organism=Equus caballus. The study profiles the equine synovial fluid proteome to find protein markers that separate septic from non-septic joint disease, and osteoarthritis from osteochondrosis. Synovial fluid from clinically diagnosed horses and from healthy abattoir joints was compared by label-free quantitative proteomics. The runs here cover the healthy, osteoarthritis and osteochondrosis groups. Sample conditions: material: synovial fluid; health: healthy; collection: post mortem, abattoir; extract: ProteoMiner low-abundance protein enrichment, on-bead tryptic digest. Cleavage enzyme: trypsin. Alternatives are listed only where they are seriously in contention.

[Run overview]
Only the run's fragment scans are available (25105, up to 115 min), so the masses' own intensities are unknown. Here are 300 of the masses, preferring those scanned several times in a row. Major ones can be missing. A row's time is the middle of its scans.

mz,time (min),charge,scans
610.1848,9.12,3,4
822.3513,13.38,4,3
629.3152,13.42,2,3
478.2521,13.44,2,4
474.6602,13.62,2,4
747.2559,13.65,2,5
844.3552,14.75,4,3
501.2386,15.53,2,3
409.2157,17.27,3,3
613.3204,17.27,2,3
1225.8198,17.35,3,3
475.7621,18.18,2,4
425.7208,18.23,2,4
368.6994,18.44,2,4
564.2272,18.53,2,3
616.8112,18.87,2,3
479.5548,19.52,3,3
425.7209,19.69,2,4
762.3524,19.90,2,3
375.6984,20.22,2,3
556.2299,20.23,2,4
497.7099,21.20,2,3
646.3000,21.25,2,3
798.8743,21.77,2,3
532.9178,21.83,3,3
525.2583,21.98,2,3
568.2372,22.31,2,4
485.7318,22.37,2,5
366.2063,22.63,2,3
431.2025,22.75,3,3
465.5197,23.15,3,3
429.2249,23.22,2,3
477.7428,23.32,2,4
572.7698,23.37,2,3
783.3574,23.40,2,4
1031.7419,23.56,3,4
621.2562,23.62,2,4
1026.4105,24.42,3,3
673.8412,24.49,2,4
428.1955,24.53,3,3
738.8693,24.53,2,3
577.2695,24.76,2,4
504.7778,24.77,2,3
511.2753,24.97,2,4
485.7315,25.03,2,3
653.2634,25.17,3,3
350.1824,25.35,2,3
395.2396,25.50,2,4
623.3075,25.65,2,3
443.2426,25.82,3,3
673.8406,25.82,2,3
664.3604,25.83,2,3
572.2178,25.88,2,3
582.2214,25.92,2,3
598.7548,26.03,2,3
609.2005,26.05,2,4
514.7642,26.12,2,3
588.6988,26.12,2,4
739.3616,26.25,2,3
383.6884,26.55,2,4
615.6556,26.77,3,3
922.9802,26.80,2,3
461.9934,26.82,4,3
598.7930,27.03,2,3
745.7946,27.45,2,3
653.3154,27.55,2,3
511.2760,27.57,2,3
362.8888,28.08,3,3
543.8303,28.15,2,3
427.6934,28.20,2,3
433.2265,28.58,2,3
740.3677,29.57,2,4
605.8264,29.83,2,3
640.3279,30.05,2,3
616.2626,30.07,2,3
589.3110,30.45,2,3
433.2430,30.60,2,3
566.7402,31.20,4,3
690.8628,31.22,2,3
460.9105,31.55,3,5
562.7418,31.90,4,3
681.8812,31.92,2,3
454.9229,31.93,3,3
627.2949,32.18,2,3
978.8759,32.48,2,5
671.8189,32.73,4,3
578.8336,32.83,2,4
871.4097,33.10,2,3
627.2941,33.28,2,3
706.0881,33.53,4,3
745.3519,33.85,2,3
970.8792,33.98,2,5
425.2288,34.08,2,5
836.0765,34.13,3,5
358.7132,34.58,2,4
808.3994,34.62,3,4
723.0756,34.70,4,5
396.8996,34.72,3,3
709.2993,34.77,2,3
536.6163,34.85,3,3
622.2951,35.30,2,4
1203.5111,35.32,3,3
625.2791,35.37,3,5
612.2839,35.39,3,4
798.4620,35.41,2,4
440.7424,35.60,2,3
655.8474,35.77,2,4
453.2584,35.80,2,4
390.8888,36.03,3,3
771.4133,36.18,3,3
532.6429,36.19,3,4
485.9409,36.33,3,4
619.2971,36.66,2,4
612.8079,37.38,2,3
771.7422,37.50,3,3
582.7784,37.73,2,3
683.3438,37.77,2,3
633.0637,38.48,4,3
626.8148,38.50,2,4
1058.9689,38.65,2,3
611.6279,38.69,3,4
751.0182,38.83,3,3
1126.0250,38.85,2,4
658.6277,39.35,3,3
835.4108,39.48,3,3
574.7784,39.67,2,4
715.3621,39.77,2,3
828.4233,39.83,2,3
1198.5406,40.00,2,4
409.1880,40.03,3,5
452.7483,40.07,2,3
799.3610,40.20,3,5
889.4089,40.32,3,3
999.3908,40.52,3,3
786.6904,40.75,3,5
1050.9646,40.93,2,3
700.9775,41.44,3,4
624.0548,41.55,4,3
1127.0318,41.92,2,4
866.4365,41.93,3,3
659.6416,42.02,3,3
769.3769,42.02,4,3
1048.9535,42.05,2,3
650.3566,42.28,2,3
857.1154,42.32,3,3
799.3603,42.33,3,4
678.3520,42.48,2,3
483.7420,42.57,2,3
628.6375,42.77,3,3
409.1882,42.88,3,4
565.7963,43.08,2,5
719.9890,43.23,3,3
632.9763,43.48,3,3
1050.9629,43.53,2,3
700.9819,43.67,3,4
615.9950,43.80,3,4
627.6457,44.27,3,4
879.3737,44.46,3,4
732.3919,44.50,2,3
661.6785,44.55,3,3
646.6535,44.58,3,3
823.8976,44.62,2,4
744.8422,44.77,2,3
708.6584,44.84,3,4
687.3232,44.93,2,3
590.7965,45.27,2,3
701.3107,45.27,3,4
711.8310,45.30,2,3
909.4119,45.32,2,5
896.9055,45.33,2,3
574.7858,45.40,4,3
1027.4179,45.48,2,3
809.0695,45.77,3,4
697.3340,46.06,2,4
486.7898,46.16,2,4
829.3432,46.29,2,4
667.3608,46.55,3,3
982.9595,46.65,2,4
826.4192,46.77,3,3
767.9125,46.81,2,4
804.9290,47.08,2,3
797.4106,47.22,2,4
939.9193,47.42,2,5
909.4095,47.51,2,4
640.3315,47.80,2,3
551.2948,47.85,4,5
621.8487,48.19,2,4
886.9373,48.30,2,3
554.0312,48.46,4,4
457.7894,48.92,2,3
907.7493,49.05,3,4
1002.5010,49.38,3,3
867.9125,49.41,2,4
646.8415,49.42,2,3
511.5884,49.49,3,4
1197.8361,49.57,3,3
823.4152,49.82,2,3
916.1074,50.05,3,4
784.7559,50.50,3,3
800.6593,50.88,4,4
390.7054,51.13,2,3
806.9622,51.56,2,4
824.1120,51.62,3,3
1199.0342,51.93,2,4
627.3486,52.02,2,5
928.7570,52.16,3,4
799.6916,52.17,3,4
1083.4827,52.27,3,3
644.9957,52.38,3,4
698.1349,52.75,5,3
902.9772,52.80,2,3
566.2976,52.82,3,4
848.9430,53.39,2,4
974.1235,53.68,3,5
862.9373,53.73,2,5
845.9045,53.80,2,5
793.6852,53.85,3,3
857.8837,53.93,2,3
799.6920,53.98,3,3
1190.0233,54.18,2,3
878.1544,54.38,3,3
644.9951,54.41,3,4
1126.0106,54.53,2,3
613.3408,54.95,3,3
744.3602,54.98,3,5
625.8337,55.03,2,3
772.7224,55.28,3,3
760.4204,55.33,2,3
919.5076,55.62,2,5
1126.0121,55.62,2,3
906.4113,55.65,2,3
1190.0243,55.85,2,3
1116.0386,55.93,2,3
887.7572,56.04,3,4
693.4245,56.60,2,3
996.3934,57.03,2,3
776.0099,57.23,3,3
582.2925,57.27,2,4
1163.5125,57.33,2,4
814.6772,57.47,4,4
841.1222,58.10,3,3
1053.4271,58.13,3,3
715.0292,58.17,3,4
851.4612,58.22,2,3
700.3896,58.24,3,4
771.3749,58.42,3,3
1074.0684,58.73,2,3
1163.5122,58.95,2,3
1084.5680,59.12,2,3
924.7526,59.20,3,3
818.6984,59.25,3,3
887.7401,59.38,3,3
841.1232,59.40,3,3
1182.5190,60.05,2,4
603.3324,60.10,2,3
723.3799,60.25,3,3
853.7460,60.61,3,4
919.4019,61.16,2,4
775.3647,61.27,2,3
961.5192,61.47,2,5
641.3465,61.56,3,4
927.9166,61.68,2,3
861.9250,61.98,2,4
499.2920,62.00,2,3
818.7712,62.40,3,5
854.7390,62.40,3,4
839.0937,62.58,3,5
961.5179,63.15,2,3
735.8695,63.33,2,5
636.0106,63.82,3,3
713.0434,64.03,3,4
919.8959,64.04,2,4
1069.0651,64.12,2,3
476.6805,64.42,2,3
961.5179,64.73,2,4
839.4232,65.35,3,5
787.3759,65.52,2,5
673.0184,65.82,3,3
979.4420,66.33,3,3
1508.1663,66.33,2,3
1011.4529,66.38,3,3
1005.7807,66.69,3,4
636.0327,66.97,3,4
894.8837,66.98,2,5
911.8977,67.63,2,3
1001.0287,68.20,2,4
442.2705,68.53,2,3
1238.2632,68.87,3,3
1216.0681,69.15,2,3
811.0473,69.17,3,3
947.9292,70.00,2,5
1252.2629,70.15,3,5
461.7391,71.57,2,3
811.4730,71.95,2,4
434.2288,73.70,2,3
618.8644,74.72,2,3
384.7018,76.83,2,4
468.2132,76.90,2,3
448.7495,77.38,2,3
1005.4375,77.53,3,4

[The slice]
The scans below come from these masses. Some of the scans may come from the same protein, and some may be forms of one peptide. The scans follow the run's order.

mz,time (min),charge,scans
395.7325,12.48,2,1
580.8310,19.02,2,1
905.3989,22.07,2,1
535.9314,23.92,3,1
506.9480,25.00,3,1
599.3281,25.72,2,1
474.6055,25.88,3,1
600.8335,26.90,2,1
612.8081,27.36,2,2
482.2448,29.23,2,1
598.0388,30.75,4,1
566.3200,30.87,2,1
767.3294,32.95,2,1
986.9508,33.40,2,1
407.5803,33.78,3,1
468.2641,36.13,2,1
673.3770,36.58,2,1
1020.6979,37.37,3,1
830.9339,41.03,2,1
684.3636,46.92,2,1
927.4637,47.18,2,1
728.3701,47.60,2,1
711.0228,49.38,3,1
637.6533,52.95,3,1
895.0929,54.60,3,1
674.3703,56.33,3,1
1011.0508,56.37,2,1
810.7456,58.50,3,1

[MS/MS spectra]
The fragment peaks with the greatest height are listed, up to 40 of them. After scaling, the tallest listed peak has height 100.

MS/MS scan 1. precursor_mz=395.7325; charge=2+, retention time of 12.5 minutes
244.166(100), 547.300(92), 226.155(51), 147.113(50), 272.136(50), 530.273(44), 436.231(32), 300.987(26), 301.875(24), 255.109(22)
Match: HQLPAPK
Reliability: 0.80
From: Tyrosine-protein kinase (JAK2, F6RE38), if the peptide is right
Peaks accounted for:
244.166 y2
547.300 b5
226.155 y2-H2O
147.113 y1
530.273 b5-NH3

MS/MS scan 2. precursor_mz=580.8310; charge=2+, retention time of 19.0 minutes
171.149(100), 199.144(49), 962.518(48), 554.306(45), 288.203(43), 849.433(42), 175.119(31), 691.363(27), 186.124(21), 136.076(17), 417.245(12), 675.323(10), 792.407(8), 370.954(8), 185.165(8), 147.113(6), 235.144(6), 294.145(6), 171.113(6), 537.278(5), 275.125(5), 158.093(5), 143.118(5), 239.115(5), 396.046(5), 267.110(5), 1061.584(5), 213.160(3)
Match: VVLGTHHELR
Reliability: 0.99
From: Plasminogen (PLG, A0A9L0SQ87)
Peaks accounted for:
171.149 a2
199.144 b2
962.518 y8
554.306 y4
288.203 y2
849.433 y7
175.119 y1
691.363 y5
417.245 y3
792.407 y6
185.165 internal VL-CO
171.113 internal LG
537.278 y4-NH3
275.125 internal HH
158.093 y1-NH3
143.118 internal LG-CO
239.115 internal TH
267.110 internal HE
1061.584 y9
213.160 internal VL

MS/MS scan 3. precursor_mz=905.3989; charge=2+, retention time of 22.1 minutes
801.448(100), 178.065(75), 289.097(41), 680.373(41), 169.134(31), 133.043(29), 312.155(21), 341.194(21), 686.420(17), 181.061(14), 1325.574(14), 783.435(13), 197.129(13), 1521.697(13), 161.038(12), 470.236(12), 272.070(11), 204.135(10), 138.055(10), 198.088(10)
Match: C[+57.0215]QPVDC[+57.0215]GSPEPIEHGK
Reliability: 0.90
From: Complement C1s subcomponent (C1S, A0A9L0SXE9)
Peaks accounted for:
289.097 b2
680.373 y6
133.043 a1
312.155 internal PVD
341.194 y3
1325.574 y12
1521.697 y14
470.236 y4
272.070 b2-NH3
204.135 y2

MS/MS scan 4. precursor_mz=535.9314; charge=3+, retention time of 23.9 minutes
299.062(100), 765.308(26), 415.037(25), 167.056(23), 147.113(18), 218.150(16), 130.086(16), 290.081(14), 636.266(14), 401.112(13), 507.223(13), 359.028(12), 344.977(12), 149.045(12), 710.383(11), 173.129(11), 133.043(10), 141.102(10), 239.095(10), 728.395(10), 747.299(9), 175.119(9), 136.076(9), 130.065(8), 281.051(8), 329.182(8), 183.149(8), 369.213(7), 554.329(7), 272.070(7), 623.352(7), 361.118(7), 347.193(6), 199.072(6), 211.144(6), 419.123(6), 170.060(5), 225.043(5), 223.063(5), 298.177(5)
Match: [+57.0215]-KPLSASSIEEC[+57.0215]EAK
Reliability: 0.65
From: Plasminogen (PLG, A0A9L0SQ87), if the peptide is right
Peaks accounted for:
765.308 y6
147.113 y1
218.150 y2
130.086 y1-NH3
636.266 y5
401.112 internal EEC[+57.0215]-H2O
507.223 y4
710.383 b7-H2O
133.043 immonium C(cam)
728.395 b7
747.299 y6-H2O
329.182 y3-H2O
369.213 internal PLSA
554.329 b5
623.352 b6-H2O
361.118 internal C[+57.0215]EA
347.193 y3
419.123 internal EEC[+57.0215]
298.177 internal PLS

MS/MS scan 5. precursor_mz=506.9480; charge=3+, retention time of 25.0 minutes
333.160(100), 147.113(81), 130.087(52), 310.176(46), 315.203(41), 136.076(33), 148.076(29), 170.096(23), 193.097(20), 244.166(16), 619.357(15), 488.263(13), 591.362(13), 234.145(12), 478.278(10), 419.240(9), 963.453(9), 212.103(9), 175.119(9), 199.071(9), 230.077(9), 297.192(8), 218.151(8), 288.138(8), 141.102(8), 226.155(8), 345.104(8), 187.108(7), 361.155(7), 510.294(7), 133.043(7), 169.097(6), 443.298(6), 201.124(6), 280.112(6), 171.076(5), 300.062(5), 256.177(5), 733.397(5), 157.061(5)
Match: RVYSLNDDLKPAK
Reliability: 0.99
From: Complement C5 (C5, A0A9L0RMF3)
Peaks accounted for:
147.113 y1
130.087 y1-NH3
315.203 y3
136.076 immonium Y
619.357 b5
488.263 b4-H2O
591.362 a5
419.240 b3
963.453 b8
230.077 internal ND
297.192 y3-H2O
218.151 y2
141.102 internal PA-CO
226.155 internal KP
345.104 internal NDD
169.097 internal PA
443.298 y4
201.124 y2-NH3
256.177 b2
733.397 b6

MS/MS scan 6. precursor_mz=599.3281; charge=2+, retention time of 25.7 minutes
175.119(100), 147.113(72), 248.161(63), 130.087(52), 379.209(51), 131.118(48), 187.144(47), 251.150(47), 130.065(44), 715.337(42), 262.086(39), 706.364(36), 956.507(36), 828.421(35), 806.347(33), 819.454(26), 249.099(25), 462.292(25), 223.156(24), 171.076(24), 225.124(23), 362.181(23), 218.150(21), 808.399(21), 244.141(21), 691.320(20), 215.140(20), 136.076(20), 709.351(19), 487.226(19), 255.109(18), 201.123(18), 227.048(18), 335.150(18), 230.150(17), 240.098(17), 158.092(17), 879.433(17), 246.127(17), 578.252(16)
Match: LQHLEDTLTK
Reliability: 0.99
From: Serpin family A member 1 (SERPINA1, A0A5F5PRE7)
Peaks accounted for:
147.113 y1
248.161 y2
130.087 y1-NH3
379.209 b3
706.364 y6
956.507 y8
819.454 y7
462.292 y4
225.124 b2-NH3
362.181 b3-NH3
230.150 y2-H2O

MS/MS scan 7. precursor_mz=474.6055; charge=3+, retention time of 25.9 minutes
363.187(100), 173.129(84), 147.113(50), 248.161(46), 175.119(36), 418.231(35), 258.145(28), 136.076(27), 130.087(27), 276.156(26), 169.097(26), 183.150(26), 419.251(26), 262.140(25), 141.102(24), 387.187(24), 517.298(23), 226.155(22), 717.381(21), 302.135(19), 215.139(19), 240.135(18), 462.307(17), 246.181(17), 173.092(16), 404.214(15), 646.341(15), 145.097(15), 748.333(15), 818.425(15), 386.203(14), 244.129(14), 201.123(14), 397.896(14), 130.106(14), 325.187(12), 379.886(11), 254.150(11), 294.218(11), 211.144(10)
Match: PKPAPLTAEIQEK
Reliability: 0.99
From: Dipeptidyl peptidase 1 (CTSC, A0A3Q2LHV6)
Peaks accounted for:
147.113 y1
258.145 y2-H2O
130.087 y1-NH3
276.156 y2
387.187 y3-NH3
517.298 y4
226.155 b2
717.381 y6
302.135 internal TAE
404.214 y3
646.341 y5
818.425 y7
386.203 y3-H2O

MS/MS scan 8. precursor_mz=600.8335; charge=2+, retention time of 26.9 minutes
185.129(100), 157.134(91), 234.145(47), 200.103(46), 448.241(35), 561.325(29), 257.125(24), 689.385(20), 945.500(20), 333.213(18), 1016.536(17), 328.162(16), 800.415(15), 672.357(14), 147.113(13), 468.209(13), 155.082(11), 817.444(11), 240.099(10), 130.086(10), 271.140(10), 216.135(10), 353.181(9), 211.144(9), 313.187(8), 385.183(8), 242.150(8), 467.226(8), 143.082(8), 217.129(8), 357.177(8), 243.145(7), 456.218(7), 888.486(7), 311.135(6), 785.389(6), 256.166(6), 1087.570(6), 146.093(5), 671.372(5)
Match: LAAGAQQIDVSK
Reliability: 0.99
From: Plasminogen (PLG, A0A9L0SQ87)
Peaks accounted for:
185.129 b2
157.134 a2
234.145 y2
200.103 internal AQ
448.241 y4
561.325 y5
257.125 internal QQ
689.385 y6
945.500 y9
333.213 y3
1016.536 y10
328.162 internal AQQ
800.415 y7-NH3
672.357 y6-NH3
147.113 y1
817.444 y7
130.086 y1-NH3
271.140 internal AAGA
216.135 y2-H2O
313.187 b4
385.183 internal GAQQ
242.150 internal QI
143.082 internal AA
357.177 internal QID
888.486 y8
256.166 b3
1087.570 y11
671.372 y6-H2O

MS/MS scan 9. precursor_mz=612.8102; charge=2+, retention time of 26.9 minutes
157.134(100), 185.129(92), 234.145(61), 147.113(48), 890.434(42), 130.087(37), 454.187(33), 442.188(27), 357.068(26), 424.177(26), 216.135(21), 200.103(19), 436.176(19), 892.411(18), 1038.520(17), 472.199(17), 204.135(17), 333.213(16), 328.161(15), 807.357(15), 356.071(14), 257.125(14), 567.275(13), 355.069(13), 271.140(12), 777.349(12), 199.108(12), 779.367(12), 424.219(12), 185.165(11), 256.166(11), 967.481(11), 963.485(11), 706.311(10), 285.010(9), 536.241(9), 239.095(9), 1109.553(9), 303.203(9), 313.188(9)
Compared with scan 8, the neutral mass is about 23.95 Da heavier. Recurring here: that scan's b2, b3, b4, y1, y2 and y3. Shifted by that mass: that scan's y4 to 472.199.
Match: LAAGAQQIDVSK with an aluminium ion in place of three protons (+23.958 Da); the site is not settled
Reliability: 0.90
From: Plasminogen (PLG, A0A9L0SQ87)
Peaks accounted for:
157.134 a2
185.129 b2
234.145 y2
147.113 y1
130.087 y1-NH3
454.187 y4-H2O
216.135 y2-H2O
200.103 internal AQ
892.411 b9
472.199 y4
333.213 y3
328.161 internal AQQ
257.125 internal QQ
567.275 y5-H2O
271.140 internal AAGA
256.166 b3
313.188 b4

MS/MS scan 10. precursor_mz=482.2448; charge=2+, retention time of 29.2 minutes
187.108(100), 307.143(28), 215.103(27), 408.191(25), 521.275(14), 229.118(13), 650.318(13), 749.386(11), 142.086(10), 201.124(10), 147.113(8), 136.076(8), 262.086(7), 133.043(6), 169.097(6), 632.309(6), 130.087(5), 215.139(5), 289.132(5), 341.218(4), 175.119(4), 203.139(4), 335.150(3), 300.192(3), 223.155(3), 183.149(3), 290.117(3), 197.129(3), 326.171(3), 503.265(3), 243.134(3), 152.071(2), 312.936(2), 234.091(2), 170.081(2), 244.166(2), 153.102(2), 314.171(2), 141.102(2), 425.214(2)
Match: DVVEITC[+57.0215]K
Reliability: 0.99
From: Complement C1s subcomponent (C1S, A0A9L0SXE9)
Peaks accounted for:
187.108 a2
307.143 y2
215.103 b2
408.191 y3
521.275 y4
229.118 internal VE
650.318 y5
749.386 y6
201.124 internal VE-CO
147.113 y1
262.086 internal TC[+57.0215]
133.043 immonium C(cam)
632.309 y5-H2O
130.087 y1-NH3
215.139 internal IT
289.132 y2-H2O
290.117 y2-NH3
197.129 internal IT-H2O
503.265 y4-H2O
243.134 internal EI
234.091 internal TC[+57.0215]-CO
314.171 b3

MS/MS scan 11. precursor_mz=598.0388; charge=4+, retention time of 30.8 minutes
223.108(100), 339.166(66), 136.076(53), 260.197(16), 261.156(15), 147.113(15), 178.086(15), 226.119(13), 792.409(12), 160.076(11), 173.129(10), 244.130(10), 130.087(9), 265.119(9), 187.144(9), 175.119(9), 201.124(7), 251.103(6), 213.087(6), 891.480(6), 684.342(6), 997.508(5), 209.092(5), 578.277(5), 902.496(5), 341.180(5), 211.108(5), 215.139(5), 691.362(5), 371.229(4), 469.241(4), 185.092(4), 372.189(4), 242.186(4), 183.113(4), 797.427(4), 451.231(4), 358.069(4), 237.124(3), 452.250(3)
Match: SYPDKQFTYSSGHVTLSTENK
Reliability: 0.90
From: Complement C5 (C5, A0A9L0RMF3)
Peaks accounted for:
223.108 a2
136.076 immonium Y
261.156 y2
147.113 y1
792.409 y7
173.129 internal VT-CO
244.130 y2-NH3
130.087 y1-NH3
265.119 internal TY
187.144 internal TL-CO
201.124 internal VT
251.103 b2
213.087 internal PD
891.480 y8
578.277 y5
341.180 internal PDK
215.139 internal TL
691.362 y6
469.241 internal PDKQ
185.092 internal PD-CO
372.189 y3-H2O
183.113 internal VT-H2O
237.124 y4-H2O²⁺

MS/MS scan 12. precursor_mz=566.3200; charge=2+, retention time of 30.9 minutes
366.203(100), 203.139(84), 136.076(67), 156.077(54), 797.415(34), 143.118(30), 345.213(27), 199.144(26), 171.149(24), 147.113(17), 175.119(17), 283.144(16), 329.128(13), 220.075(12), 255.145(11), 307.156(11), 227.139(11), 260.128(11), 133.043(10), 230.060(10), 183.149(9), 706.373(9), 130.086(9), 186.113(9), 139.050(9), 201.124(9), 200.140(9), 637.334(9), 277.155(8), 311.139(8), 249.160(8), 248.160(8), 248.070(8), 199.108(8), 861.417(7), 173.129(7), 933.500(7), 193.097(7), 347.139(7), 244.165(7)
Match: VVNISSLQGSK
Reliability: 0.90
From: Carbonyl reductase 3 (A0A3Q2GWW8)
Peaks accounted for:
199.144 b2
171.149 a2
147.113 y1
706.373 y7
130.086 y1-NH3
933.500 y9

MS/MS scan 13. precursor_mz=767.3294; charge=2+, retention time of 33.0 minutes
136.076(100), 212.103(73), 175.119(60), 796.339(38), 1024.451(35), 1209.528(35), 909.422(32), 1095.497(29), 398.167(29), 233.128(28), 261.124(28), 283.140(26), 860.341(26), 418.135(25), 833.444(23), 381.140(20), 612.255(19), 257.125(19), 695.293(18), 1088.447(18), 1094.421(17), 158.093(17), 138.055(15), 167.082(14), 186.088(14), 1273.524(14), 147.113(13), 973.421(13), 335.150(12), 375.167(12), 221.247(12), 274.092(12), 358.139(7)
Match: YPNADLTM[+15.9949]NYC[+57.0215]R
Reliability: 0.99
From: Plasminogen (PLG, A0A9L0SQ87)
Peaks accounted for:
136.076 immonium Y
212.103 internal PN
175.119 y1
796.339 y6-CH4SO
1024.451 y8-CH4SO
1209.528 y10-CH4SO
909.422 y7-CH4SO
398.167 internal PNAD
233.128 a2
261.124 b2
283.140 internal PNA
860.341 y6
612.255 y4
695.293 y5-CH4SO
1088.447 y8
158.093 y1-NH3
186.088 internal NA
1273.524 y10
973.421 y7
335.150 y2
375.167 b3
358.139 b3-NH3

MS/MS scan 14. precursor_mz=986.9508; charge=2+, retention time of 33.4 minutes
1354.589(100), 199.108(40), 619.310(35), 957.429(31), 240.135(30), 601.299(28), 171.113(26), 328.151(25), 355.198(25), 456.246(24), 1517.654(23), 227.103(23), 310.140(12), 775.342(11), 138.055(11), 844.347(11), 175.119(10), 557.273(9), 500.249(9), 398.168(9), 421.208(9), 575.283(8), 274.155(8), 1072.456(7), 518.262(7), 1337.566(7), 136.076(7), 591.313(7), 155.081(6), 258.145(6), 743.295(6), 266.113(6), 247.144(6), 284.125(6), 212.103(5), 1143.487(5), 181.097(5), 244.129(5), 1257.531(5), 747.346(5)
Match: TPEKYPNADLTMNYC[+57.0215]R
Reliability: 0.99
From: Plasminogen (PLG, A0A9L0SQ87)
Peaks accounted for:
1354.589 y11
199.108 b2
619.310 b5
957.429 y7
240.135 internal EK-H2O
601.299 b5-H2O
171.113 a2
328.151 b3
355.198 internal PEK
456.246 b4
1517.654 y12
227.103 internal PE
310.140 b3-H2O
844.347 y6
175.119 y1
398.168 internal PNAD
421.208 internal EKY
1072.456 y8
518.262 internal PEKY
1337.566 y11-NH3
136.076 immonium Y
591.313 a5
258.145 internal EK
743.295 y5
212.103 internal PN
1143.487 y9
181.097 b2-H2O
1257.531 y10

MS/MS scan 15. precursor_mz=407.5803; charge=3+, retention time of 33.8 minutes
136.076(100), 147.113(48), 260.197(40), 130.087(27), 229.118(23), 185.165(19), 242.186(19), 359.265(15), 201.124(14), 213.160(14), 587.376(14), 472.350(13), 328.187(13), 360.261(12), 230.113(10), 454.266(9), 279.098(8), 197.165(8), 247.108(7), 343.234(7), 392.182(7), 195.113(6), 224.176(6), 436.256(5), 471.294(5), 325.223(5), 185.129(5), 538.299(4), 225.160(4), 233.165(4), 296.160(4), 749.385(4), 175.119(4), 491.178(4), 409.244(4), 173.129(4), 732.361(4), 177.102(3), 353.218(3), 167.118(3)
Match: KLTQYDLVIK
Reliability: 0.99
From: Inter-alpha-trypsin inhibitor heavy chain H1 (ITIH1, A0A9L0S1S1)
Peaks accounted for:
136.076 immonium Y
147.113 y1
260.197 y2
130.087 y1-NH3
229.118 internal DL
185.165 internal LV-CO
242.186 b2
359.265 y3
201.124 internal DL-CO
213.160 internal LV
587.376 y5
472.350 y4
328.187 internal DLV
230.113 internal TQ
454.266 b4-NH3
279.098 internal YD
343.234 b3
392.182 internal YDL
224.176 b2-H2O
471.294 b4
325.223 b3-H2O
225.160 b2-NH3
749.385 b6
732.361 b6-NH3

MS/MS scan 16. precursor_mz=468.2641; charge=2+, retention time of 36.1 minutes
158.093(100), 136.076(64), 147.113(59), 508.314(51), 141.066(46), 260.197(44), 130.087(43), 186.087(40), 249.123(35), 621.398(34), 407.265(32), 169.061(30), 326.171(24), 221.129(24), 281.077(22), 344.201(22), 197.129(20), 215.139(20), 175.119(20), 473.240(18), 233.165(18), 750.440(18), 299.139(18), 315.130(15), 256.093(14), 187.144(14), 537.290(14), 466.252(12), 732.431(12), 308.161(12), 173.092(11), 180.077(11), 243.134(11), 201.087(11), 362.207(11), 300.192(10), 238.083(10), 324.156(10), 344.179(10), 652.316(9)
Match: NAEITFIK
Reliability: 0.99
From: Complement C5 (C5, A0A9L0RMF3)
Peaks accounted for:
158.093 a2
147.113 y1
508.314 y4
260.197 y2
130.087 y1-NH3
186.087 b2
249.123 internal TF
621.398 y5
407.265 y3
169.061 b2-NH3
326.171 internal EIT-H2O
221.129 internal TF-CO
197.129 internal IT-H2O
215.139 internal IT
750.440 y6
315.130 b3
187.144 internal IT-CO
732.431 y6-H2O
173.092 internal AE-CO
243.134 internal EI
201.087 internal AE
362.207 internal ITF
344.179 internal EIT

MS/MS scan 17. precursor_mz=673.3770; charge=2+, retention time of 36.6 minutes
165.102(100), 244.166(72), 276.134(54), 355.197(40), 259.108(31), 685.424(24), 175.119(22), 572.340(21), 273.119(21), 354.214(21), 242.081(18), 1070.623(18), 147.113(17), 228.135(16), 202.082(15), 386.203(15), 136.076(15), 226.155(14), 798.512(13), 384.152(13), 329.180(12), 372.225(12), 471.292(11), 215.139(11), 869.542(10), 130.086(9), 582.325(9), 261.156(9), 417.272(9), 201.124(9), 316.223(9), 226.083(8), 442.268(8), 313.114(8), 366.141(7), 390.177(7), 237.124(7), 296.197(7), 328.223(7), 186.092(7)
Match: FQNSAILTVQPK
Reliability: 0.99
From: Complement C5 (C5, A0A9L0RMF3)
Peaks accounted for:
244.166 y2
276.134 b2
355.197 y3-NH3
259.108 b2-NH3
685.424 y6
572.340 y5
273.119 internal NSA
354.214 y3-H2O
1070.623 y10
147.113 y1
228.135 internal VQ
202.082 internal NS
386.203 internal NSAI
226.155 y2-H2O
798.512 y7
329.180 internal TVQ
372.225 y3
471.292 y4
215.139 internal LT
869.542 y8
130.086 y1-NH3
201.124 internal TV
442.268 internal LTVQ
390.177 b3
328.223 internal ILT

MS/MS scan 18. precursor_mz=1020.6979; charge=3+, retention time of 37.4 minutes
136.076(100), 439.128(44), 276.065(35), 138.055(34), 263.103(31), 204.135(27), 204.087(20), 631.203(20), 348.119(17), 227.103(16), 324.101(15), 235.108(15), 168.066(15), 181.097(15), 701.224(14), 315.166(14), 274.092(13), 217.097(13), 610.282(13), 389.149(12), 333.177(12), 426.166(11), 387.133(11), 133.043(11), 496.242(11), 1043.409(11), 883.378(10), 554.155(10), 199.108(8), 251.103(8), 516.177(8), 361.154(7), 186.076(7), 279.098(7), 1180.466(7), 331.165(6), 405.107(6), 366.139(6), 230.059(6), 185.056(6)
Match: FDYC[+57.0215]DIPEC[+57.0215]EDEC[+57.0215]M[+15.9949]HC[+57.0215]SGENYEGK
Reliability: 0.90
From: Plasminogen (PLG, A0A9L0SQ87)
Peaks accounted for:
136.076 immonium Y
439.128 internal DYC[+57.0215]
276.065 internal C[+57.0215]D
263.103 b2
204.135 y2
631.203 internal PEC[+57.0215]ED
227.103 internal PE
324.101 internal YC[+57.0215]
235.108 a2
701.224 b5
315.166 y3-H2O
610.282 y5
389.149 internal C[+57.0215]DI
333.177 y3
426.166 b3
387.133 internal PEC[+57.0215]
133.043 immonium C(cam)
496.242 y4
1043.409 y9
883.378 y8
554.155 internal DYC[+57.0215]D
199.108 internal PE-CO
251.103 internal DY-CO
516.177 internal PEC[+57.0215]E
279.098 internal DY
1180.466 y10
405.107 internal C[+57.0215]ED

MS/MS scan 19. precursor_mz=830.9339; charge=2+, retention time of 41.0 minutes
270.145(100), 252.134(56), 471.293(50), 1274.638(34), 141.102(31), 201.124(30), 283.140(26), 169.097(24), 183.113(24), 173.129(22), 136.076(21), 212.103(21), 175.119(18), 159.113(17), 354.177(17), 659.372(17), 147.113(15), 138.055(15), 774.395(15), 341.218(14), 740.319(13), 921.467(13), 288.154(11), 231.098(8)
Match: ISSVPANAFDSTPNLK
Reliability: 0.99
From: Podocan (PODN, A0A9L0TSA6)
Peaks accounted for:
270.145 b3-H2O
471.293 y4
1274.638 y12
141.102 internal PA-CO
201.124 b2
283.140 internal PAN
169.097 internal PA
183.113 b2-H2O
173.129 a2
212.103 internal PN
354.177 internal PANA
659.372 y6
147.113 y1
774.395 y7
921.467 y8
288.154 b3

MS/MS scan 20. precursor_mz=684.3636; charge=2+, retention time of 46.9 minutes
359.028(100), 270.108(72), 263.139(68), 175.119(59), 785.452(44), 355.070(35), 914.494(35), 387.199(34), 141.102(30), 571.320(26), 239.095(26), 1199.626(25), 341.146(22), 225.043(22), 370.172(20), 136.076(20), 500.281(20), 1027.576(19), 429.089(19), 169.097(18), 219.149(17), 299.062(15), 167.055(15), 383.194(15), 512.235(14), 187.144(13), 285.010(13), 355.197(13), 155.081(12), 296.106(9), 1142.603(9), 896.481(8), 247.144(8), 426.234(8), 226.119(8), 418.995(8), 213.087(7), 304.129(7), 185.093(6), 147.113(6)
Match: APGDLETLALPDR
Reliability: 0.99
From: Adhesion G protein-coupled receptor E5 (ADGRE5, F6T9B3)
Peaks accounted for:
270.108 internal PGD
175.119 y1
785.452 y7
914.494 y8
387.199 y3
141.102 a2
571.320 y5
1199.626 y11
341.146 b4
370.172 y3-NH3
500.281 y4
1027.576 y9
169.097 b2
383.194 internal PGDL
512.235 internal PGDLE
155.081 internal PG
1142.603 y10
896.481 y8-H2O
226.119 b3
213.087 internal PD
185.093 internal PD-CO

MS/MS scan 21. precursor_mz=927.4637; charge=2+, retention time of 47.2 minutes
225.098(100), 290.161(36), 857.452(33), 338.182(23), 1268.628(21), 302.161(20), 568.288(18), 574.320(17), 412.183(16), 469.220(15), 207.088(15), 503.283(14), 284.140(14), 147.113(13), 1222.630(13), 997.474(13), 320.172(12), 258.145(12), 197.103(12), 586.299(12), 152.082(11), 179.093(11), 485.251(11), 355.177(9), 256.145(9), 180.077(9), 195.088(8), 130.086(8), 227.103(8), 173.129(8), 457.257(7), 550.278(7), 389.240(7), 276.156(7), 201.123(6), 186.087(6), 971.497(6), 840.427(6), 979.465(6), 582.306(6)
Match: HSIFTPEANPWANLEK
Reliability: 0.99
From: Plasminogen (PLG, A0A9L0SQ87)
Peaks accounted for:
225.098 b2
857.452 y7
338.182 b3
1268.628 y11
568.288 b5-H2O
574.320 y5
412.183 internal PEAN
469.220 internal ANPW
207.088 b2-H2O
503.283 y4
284.140 internal PW
147.113 y1
997.474 b9
320.172 b3-H2O
258.145 y2-H2O
197.103 a2
586.299 b5
485.251 b4
355.177 internal PWA
256.145 internal PW-CO
130.086 y1-NH3
227.103 internal PE
173.129 internal SI-CO
457.257 a4
389.240 y3
276.156 y2
201.123 internal SI
186.087 internal AN
971.497 y8
840.427 y7-NH3
979.465 b9-H2O
582.306 internal PWANL

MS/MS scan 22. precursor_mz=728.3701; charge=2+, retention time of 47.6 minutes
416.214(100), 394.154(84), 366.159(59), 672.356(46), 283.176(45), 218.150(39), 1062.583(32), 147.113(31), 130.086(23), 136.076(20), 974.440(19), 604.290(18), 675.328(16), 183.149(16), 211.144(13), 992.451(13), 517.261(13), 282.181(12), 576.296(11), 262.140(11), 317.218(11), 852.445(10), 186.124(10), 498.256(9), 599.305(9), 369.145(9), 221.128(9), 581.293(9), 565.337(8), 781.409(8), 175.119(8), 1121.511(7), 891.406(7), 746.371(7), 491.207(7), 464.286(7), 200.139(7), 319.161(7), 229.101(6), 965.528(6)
Match: C[+39.9949]LHPLASETFVAK
Reliability: 0.70
From: Four and a half LIM domains protein 1 (FHL1, A0A9L0R1E1), if the peptide is right
Peaks accounted for:
394.154 b3
366.159 a3
218.150 y2
1062.583 y10
147.113 y1
130.086 y1-NH3
974.440 b9-H2O
604.290 b5
675.328 b6
183.149 internal PL-CO
211.144 internal PL
992.451 b9
282.181 internal PLA
576.296 a5
317.218 y3
852.445 y8
498.256 internal PLASE
599.305 internal PLASET
565.337 y5
781.409 y7
1121.511 b10-H2O
891.406 b8
491.207 b4
464.286 y4
200.139 y2-H2O
229.101 a2
965.528 y9

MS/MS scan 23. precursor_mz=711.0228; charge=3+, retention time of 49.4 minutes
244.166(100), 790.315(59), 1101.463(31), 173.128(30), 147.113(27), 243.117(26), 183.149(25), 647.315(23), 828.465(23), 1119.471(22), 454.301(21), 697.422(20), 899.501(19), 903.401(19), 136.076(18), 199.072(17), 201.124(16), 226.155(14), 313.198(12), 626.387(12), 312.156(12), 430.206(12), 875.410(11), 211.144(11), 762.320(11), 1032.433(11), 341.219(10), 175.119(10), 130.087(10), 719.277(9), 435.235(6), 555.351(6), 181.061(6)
Match: RGTDEC[+57.0215]AIESIAMAATPIPK
Reliability: 0.99
From: Dipeptidyl peptidase 1 (CTSC, A0A3Q2LHV6)
Peaks accounted for:
244.166 y2
790.315 b7
1101.463 b10-H2O
173.128 internal SI-CO
147.113 y1
183.149 internal PI-CO
828.465 y8
1119.471 b10
454.301 y4
697.422 y7
899.501 y9
903.401 b8
201.124 internal SI
226.155 y2-H2O
626.387 y6
430.206 b4
875.410 a8
211.144 internal PI
762.320 a7
1032.433 b9
130.087 y1-NH3
719.277 b6
555.351 y5

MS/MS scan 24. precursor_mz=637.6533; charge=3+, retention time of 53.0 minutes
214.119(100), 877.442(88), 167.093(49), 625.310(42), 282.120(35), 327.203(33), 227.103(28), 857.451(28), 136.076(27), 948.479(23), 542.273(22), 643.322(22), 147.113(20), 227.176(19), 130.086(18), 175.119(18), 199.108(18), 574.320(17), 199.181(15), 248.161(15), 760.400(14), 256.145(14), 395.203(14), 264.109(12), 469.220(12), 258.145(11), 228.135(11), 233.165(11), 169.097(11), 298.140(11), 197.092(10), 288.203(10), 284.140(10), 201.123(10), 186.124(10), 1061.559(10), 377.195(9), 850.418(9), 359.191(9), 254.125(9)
Compared with scan 21, this peptide measures about 57.03 Da heavier. The peaks in common include that scan's y1, y5 and y7. Shifted by that mass: scan 21's b2 to 282.120, b3 to 395.203, b4 to 542.273, b5 to 643.322.
Match: [+57.0215]-HSIFTPEANPWANLEK
Reliability: 0.65
Also possible: H[+57.0215]SIFTPEANPWANLEK (0.05)
The peaks do not settle the modification site.
From: Plasminogen (PLG, A0A9L0SQ87), if the peptide is right
Peaks accounted for, assuming the first:
167.093 a1
625.310 b5-H2O
282.120 b2
857.451 y7
542.273 b4
643.322 b5
147.113 y1
130.086 y1-NH3
574.320 y5
760.400 y6
395.203 b3
264.109 b2-H2O
469.220 internal ANPW
258.145 y2-H2O
298.140 internal PEA
377.195 b3-H2O
850.418 y15-NH3²⁺
254.125 a2

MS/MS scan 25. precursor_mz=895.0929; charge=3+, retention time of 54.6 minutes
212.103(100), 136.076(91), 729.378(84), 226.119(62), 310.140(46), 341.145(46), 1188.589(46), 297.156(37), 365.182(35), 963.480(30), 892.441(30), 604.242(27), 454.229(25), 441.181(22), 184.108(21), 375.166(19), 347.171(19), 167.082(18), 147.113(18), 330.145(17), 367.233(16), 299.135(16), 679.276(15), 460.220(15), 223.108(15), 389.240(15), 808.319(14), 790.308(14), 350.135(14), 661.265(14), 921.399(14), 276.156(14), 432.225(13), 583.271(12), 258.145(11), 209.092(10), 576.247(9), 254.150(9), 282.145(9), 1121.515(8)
Match: EPTMYGEILSPNYPQAYPNEIEK
Reliability: 0.99
From: Complement C1s subcomponent (C1S, A0A9L0SXE9)
Peaks accounted for:
212.103 internal PN
136.076 immonium Y
729.378 y6
226.119 internal PQ
310.140 b3-H2O
341.145 internal PNE
1188.589 y10
297.156 internal PQA
963.480 y8
892.441 y7
604.242 b5-H2O
454.229 internal PNEI
441.181 b4-H2O
184.108 internal PN-CO
375.166 internal PNY
147.113 y1
299.135 internal SPN
679.276 b6
460.220 internal YPQA
389.240 y3
808.319 b7
790.308 b7-H2O
350.135 internal YGE
661.265 b6-H2O
921.399 b8
276.156 y2
583.271 internal PNEIE
258.145 y2-H2O
209.092 b2-H2O
1121.515 b10

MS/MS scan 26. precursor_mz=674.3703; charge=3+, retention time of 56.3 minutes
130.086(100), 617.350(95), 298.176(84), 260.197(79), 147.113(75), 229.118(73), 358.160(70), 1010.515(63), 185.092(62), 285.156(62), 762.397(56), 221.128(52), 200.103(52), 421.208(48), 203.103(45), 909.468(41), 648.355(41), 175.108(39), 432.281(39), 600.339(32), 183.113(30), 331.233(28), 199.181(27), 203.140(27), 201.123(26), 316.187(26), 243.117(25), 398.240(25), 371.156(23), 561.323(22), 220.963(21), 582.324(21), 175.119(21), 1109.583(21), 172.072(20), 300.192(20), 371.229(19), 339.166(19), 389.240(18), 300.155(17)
Match: TTLINGIAQVTFNSETAIK
Reliability: 0.99
From: Complement C5 (C5, A0A9L0RMF3)
Peaks accounted for:
130.086 y1-NH3
298.176 b3-H2O
260.197 y2
147.113 y1
1010.515 y9
185.092 b2-H2O
285.156 internal ING
762.397 y7
200.103 internal AQ
203.103 b2
909.468 y8
648.355 y6
175.108 a2
432.281 y4
600.339 b6
183.113 internal VT-H2O
331.233 y3
201.123 internal VT
316.187 b3
398.240 internal LING
561.323 y5
582.324 b6-H2O
1109.583 y10
172.072 internal NG

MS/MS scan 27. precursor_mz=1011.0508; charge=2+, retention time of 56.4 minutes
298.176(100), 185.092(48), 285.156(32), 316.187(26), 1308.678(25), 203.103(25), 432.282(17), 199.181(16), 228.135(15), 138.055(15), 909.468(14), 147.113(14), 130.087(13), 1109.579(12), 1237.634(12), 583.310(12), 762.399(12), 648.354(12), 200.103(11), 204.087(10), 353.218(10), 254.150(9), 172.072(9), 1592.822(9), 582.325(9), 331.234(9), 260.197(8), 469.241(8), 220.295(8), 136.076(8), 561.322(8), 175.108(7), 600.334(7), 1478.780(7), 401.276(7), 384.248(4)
Same neutral mass as scan 26, at another charge and at about the same time. Recurring here: scan 26's y2, y3, y4, y5, y6, y7, y8 and y10.
Match: TTLINGIAQVTFNSETAIK
Reliability: 0.99
From: Complement C5 (C5, A0A9L0RMF3)
Peaks accounted for:
298.176 b3-H2O
185.092 b2-H2O
285.156 internal ING
316.187 b3
1308.678 y12
203.103 b2
432.282 y4
228.135 internal IN
909.468 y8
147.113 y1
130.087 y1-NH3
1109.579 y10
1237.634 y11
583.310 b6-NH3
762.399 y7
648.354 y6
200.103 internal AQ
172.072 internal NG
1592.822 y15
582.325 b6-H2O
331.234 y3
260.197 y2
561.322 y5
175.108 a2
600.334 b6
1478.780 y14

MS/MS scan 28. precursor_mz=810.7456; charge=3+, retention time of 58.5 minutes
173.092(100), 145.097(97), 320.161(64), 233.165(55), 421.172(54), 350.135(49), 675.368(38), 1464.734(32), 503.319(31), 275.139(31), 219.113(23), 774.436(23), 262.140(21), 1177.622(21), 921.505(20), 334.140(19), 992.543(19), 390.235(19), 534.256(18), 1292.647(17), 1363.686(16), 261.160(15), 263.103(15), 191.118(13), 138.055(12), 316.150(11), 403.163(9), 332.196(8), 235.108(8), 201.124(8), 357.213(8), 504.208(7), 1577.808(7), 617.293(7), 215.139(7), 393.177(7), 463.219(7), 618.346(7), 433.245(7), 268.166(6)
Match: TAFISDFAITADGQAFVGDIKDK
Reliability: 0.99
From: Inter-alpha-trypsin inhibitor heavy chain H1 (ITIH1, A0A9L0S1S1)
Peaks accounted for:
173.092 b2
145.097 a2
320.161 b3
233.165 internal FI-CO
421.172 internal SDFA
350.135 internal SDF
675.368 y6
1464.734 y14
503.319 y4
219.113 internal AF
774.436 y7
262.140 y2
1177.622 y11
921.505 y8
334.140 internal DFA
992.543 y9
390.235 y3
1292.647 y12
1363.686 y13
261.160 internal FI
263.103 internal DF
191.118 internal AF-CO
316.150 internal ISD
332.196 internal AFI
235.108 internal DF-CO
201.124 internal IS
357.213 internal DIK
1577.808 y15
617.293 b6-H2O
215.139 internal IT
463.219 internal FISD
618.346 y5
433.245 b4

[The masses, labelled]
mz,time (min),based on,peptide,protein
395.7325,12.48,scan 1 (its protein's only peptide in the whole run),HQLPAPK (uncertain),"JAK2, if the peptide is right (rests on one peptide)"
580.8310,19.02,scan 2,VVLGTHHELR,PLG
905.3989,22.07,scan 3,C[+57.0215]QPVDC[+57.0215]GSPEPIEHGK,C1S
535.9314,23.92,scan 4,[+57.0215]-KPLSASSIEEC[+57.0215]EAK (uncertain),"PLG, if the peptide is right"
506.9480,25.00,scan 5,RVYSLNDDLKPAK,Complement C5 (A0A9L0RMF3)
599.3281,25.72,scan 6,LQHLEDTLTK,SERPINA1
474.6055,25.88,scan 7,PKPAPLTAEIQEK,CTSC
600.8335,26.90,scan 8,LAAGAQQIDVSK,PLG
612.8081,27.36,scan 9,LAAGAQQIDVSK with an aluminium ion in place of three protons (+23.958 Da) (unlocalised),PLG
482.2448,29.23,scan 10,DVVEITC[+57.0215]K,C1S
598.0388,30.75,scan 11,SYPDKQFTYSSGHVTLSTENK,Complement C5 (A0A9L0RMF3)
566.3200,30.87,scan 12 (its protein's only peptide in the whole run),VVNISSLQGSK,Carbonyl reductase 3 (A0A3Q2GWW8) (rests on one peptide)
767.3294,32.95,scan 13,YPNADLTM[+15.9949]NYC[+57.0215]R,PLG
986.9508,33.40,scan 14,TPEKYPNADLTMNYC[+57.0215]R,PLG
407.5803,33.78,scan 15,KLTQYDLVIK,ITIH1
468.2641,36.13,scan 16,NAEITFIK,Complement C5 (A0A9L0RMF3)
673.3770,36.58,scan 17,FQNSAILTVQPK,Complement C5 (A0A9L0RMF3)
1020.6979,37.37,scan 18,FDYC[+57.0215]DIPEC[+57.0215]EDEC[+57.0215]M[+15.9949]HC[+57.0215]SGENYEGK,PLG
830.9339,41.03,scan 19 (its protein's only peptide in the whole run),ISSVPANAFDSTPNLK,PODN (rests on one peptide)
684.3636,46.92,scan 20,APGDLETLALPDR,ADGRE5
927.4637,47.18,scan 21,HSIFTPEANPWANLEK,PLG
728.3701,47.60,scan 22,C[+39.9949]LHPLASETFVAK (uncertain),"FHL1, if the peptide is right"
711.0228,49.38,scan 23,RGTDEC[+57.0215]AIESIAMAATPIPK,CTSC
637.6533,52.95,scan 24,[+57.0215]-HSIFTPEANPWANLEK (uncertain),"PLG, if the peptide is right"
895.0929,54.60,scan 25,EPTMYGEILSPNYPQAYPNEIEK,C1S
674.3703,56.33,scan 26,TTLINGIAQVTFNSETAIK,Complement C5 (A0A9L0RMF3)
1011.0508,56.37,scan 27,TTLINGIAQVTFNSETAIK,Complement C5 (A0A9L0RMF3)
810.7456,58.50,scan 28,TAFISDFAITADGQAFVGDIKDK,ITIH1

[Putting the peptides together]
- Scans 2, 8, 9, 13, 14, 18 and 21: 6 peptides of Plasminogen (PLG, A0A9L0SQ87). These scans cover residues 240-263, 479-494, 581-596 and 703-724 of its 878 residues. Scans 4 and 24 may belong here too.
- Scans 3, 10 and 25: 3 peptides of Complement C1s subcomponent (C1S, A0A9L0SXE9). These scans cover residues 37-59, 336-343 and 375-390 of its 710 residues.
- Scans 5, 11, 16, 17, 26 and 27: 5 peptides of Complement C5 (C5, A0A9L0RMF3). These scans cover residues 58-90, 144-156, 290-308 and 1595-1602 of its 1679 residues.
- Scans 7 and 23: 2 peptides of Dipeptidyl peptidase 1 (CTSC, A0A3Q2LHV6). These scans cover residues 315-327 and 543-562 of its 563 residues.
- Scans 15 and 28: 2 peptides of Inter-alpha-trypsin inhibitor heavy chain H1 (ITIH1, A0A9L0S1S1). These scans cover residues 93-115 and 170-179 of its 908 residues.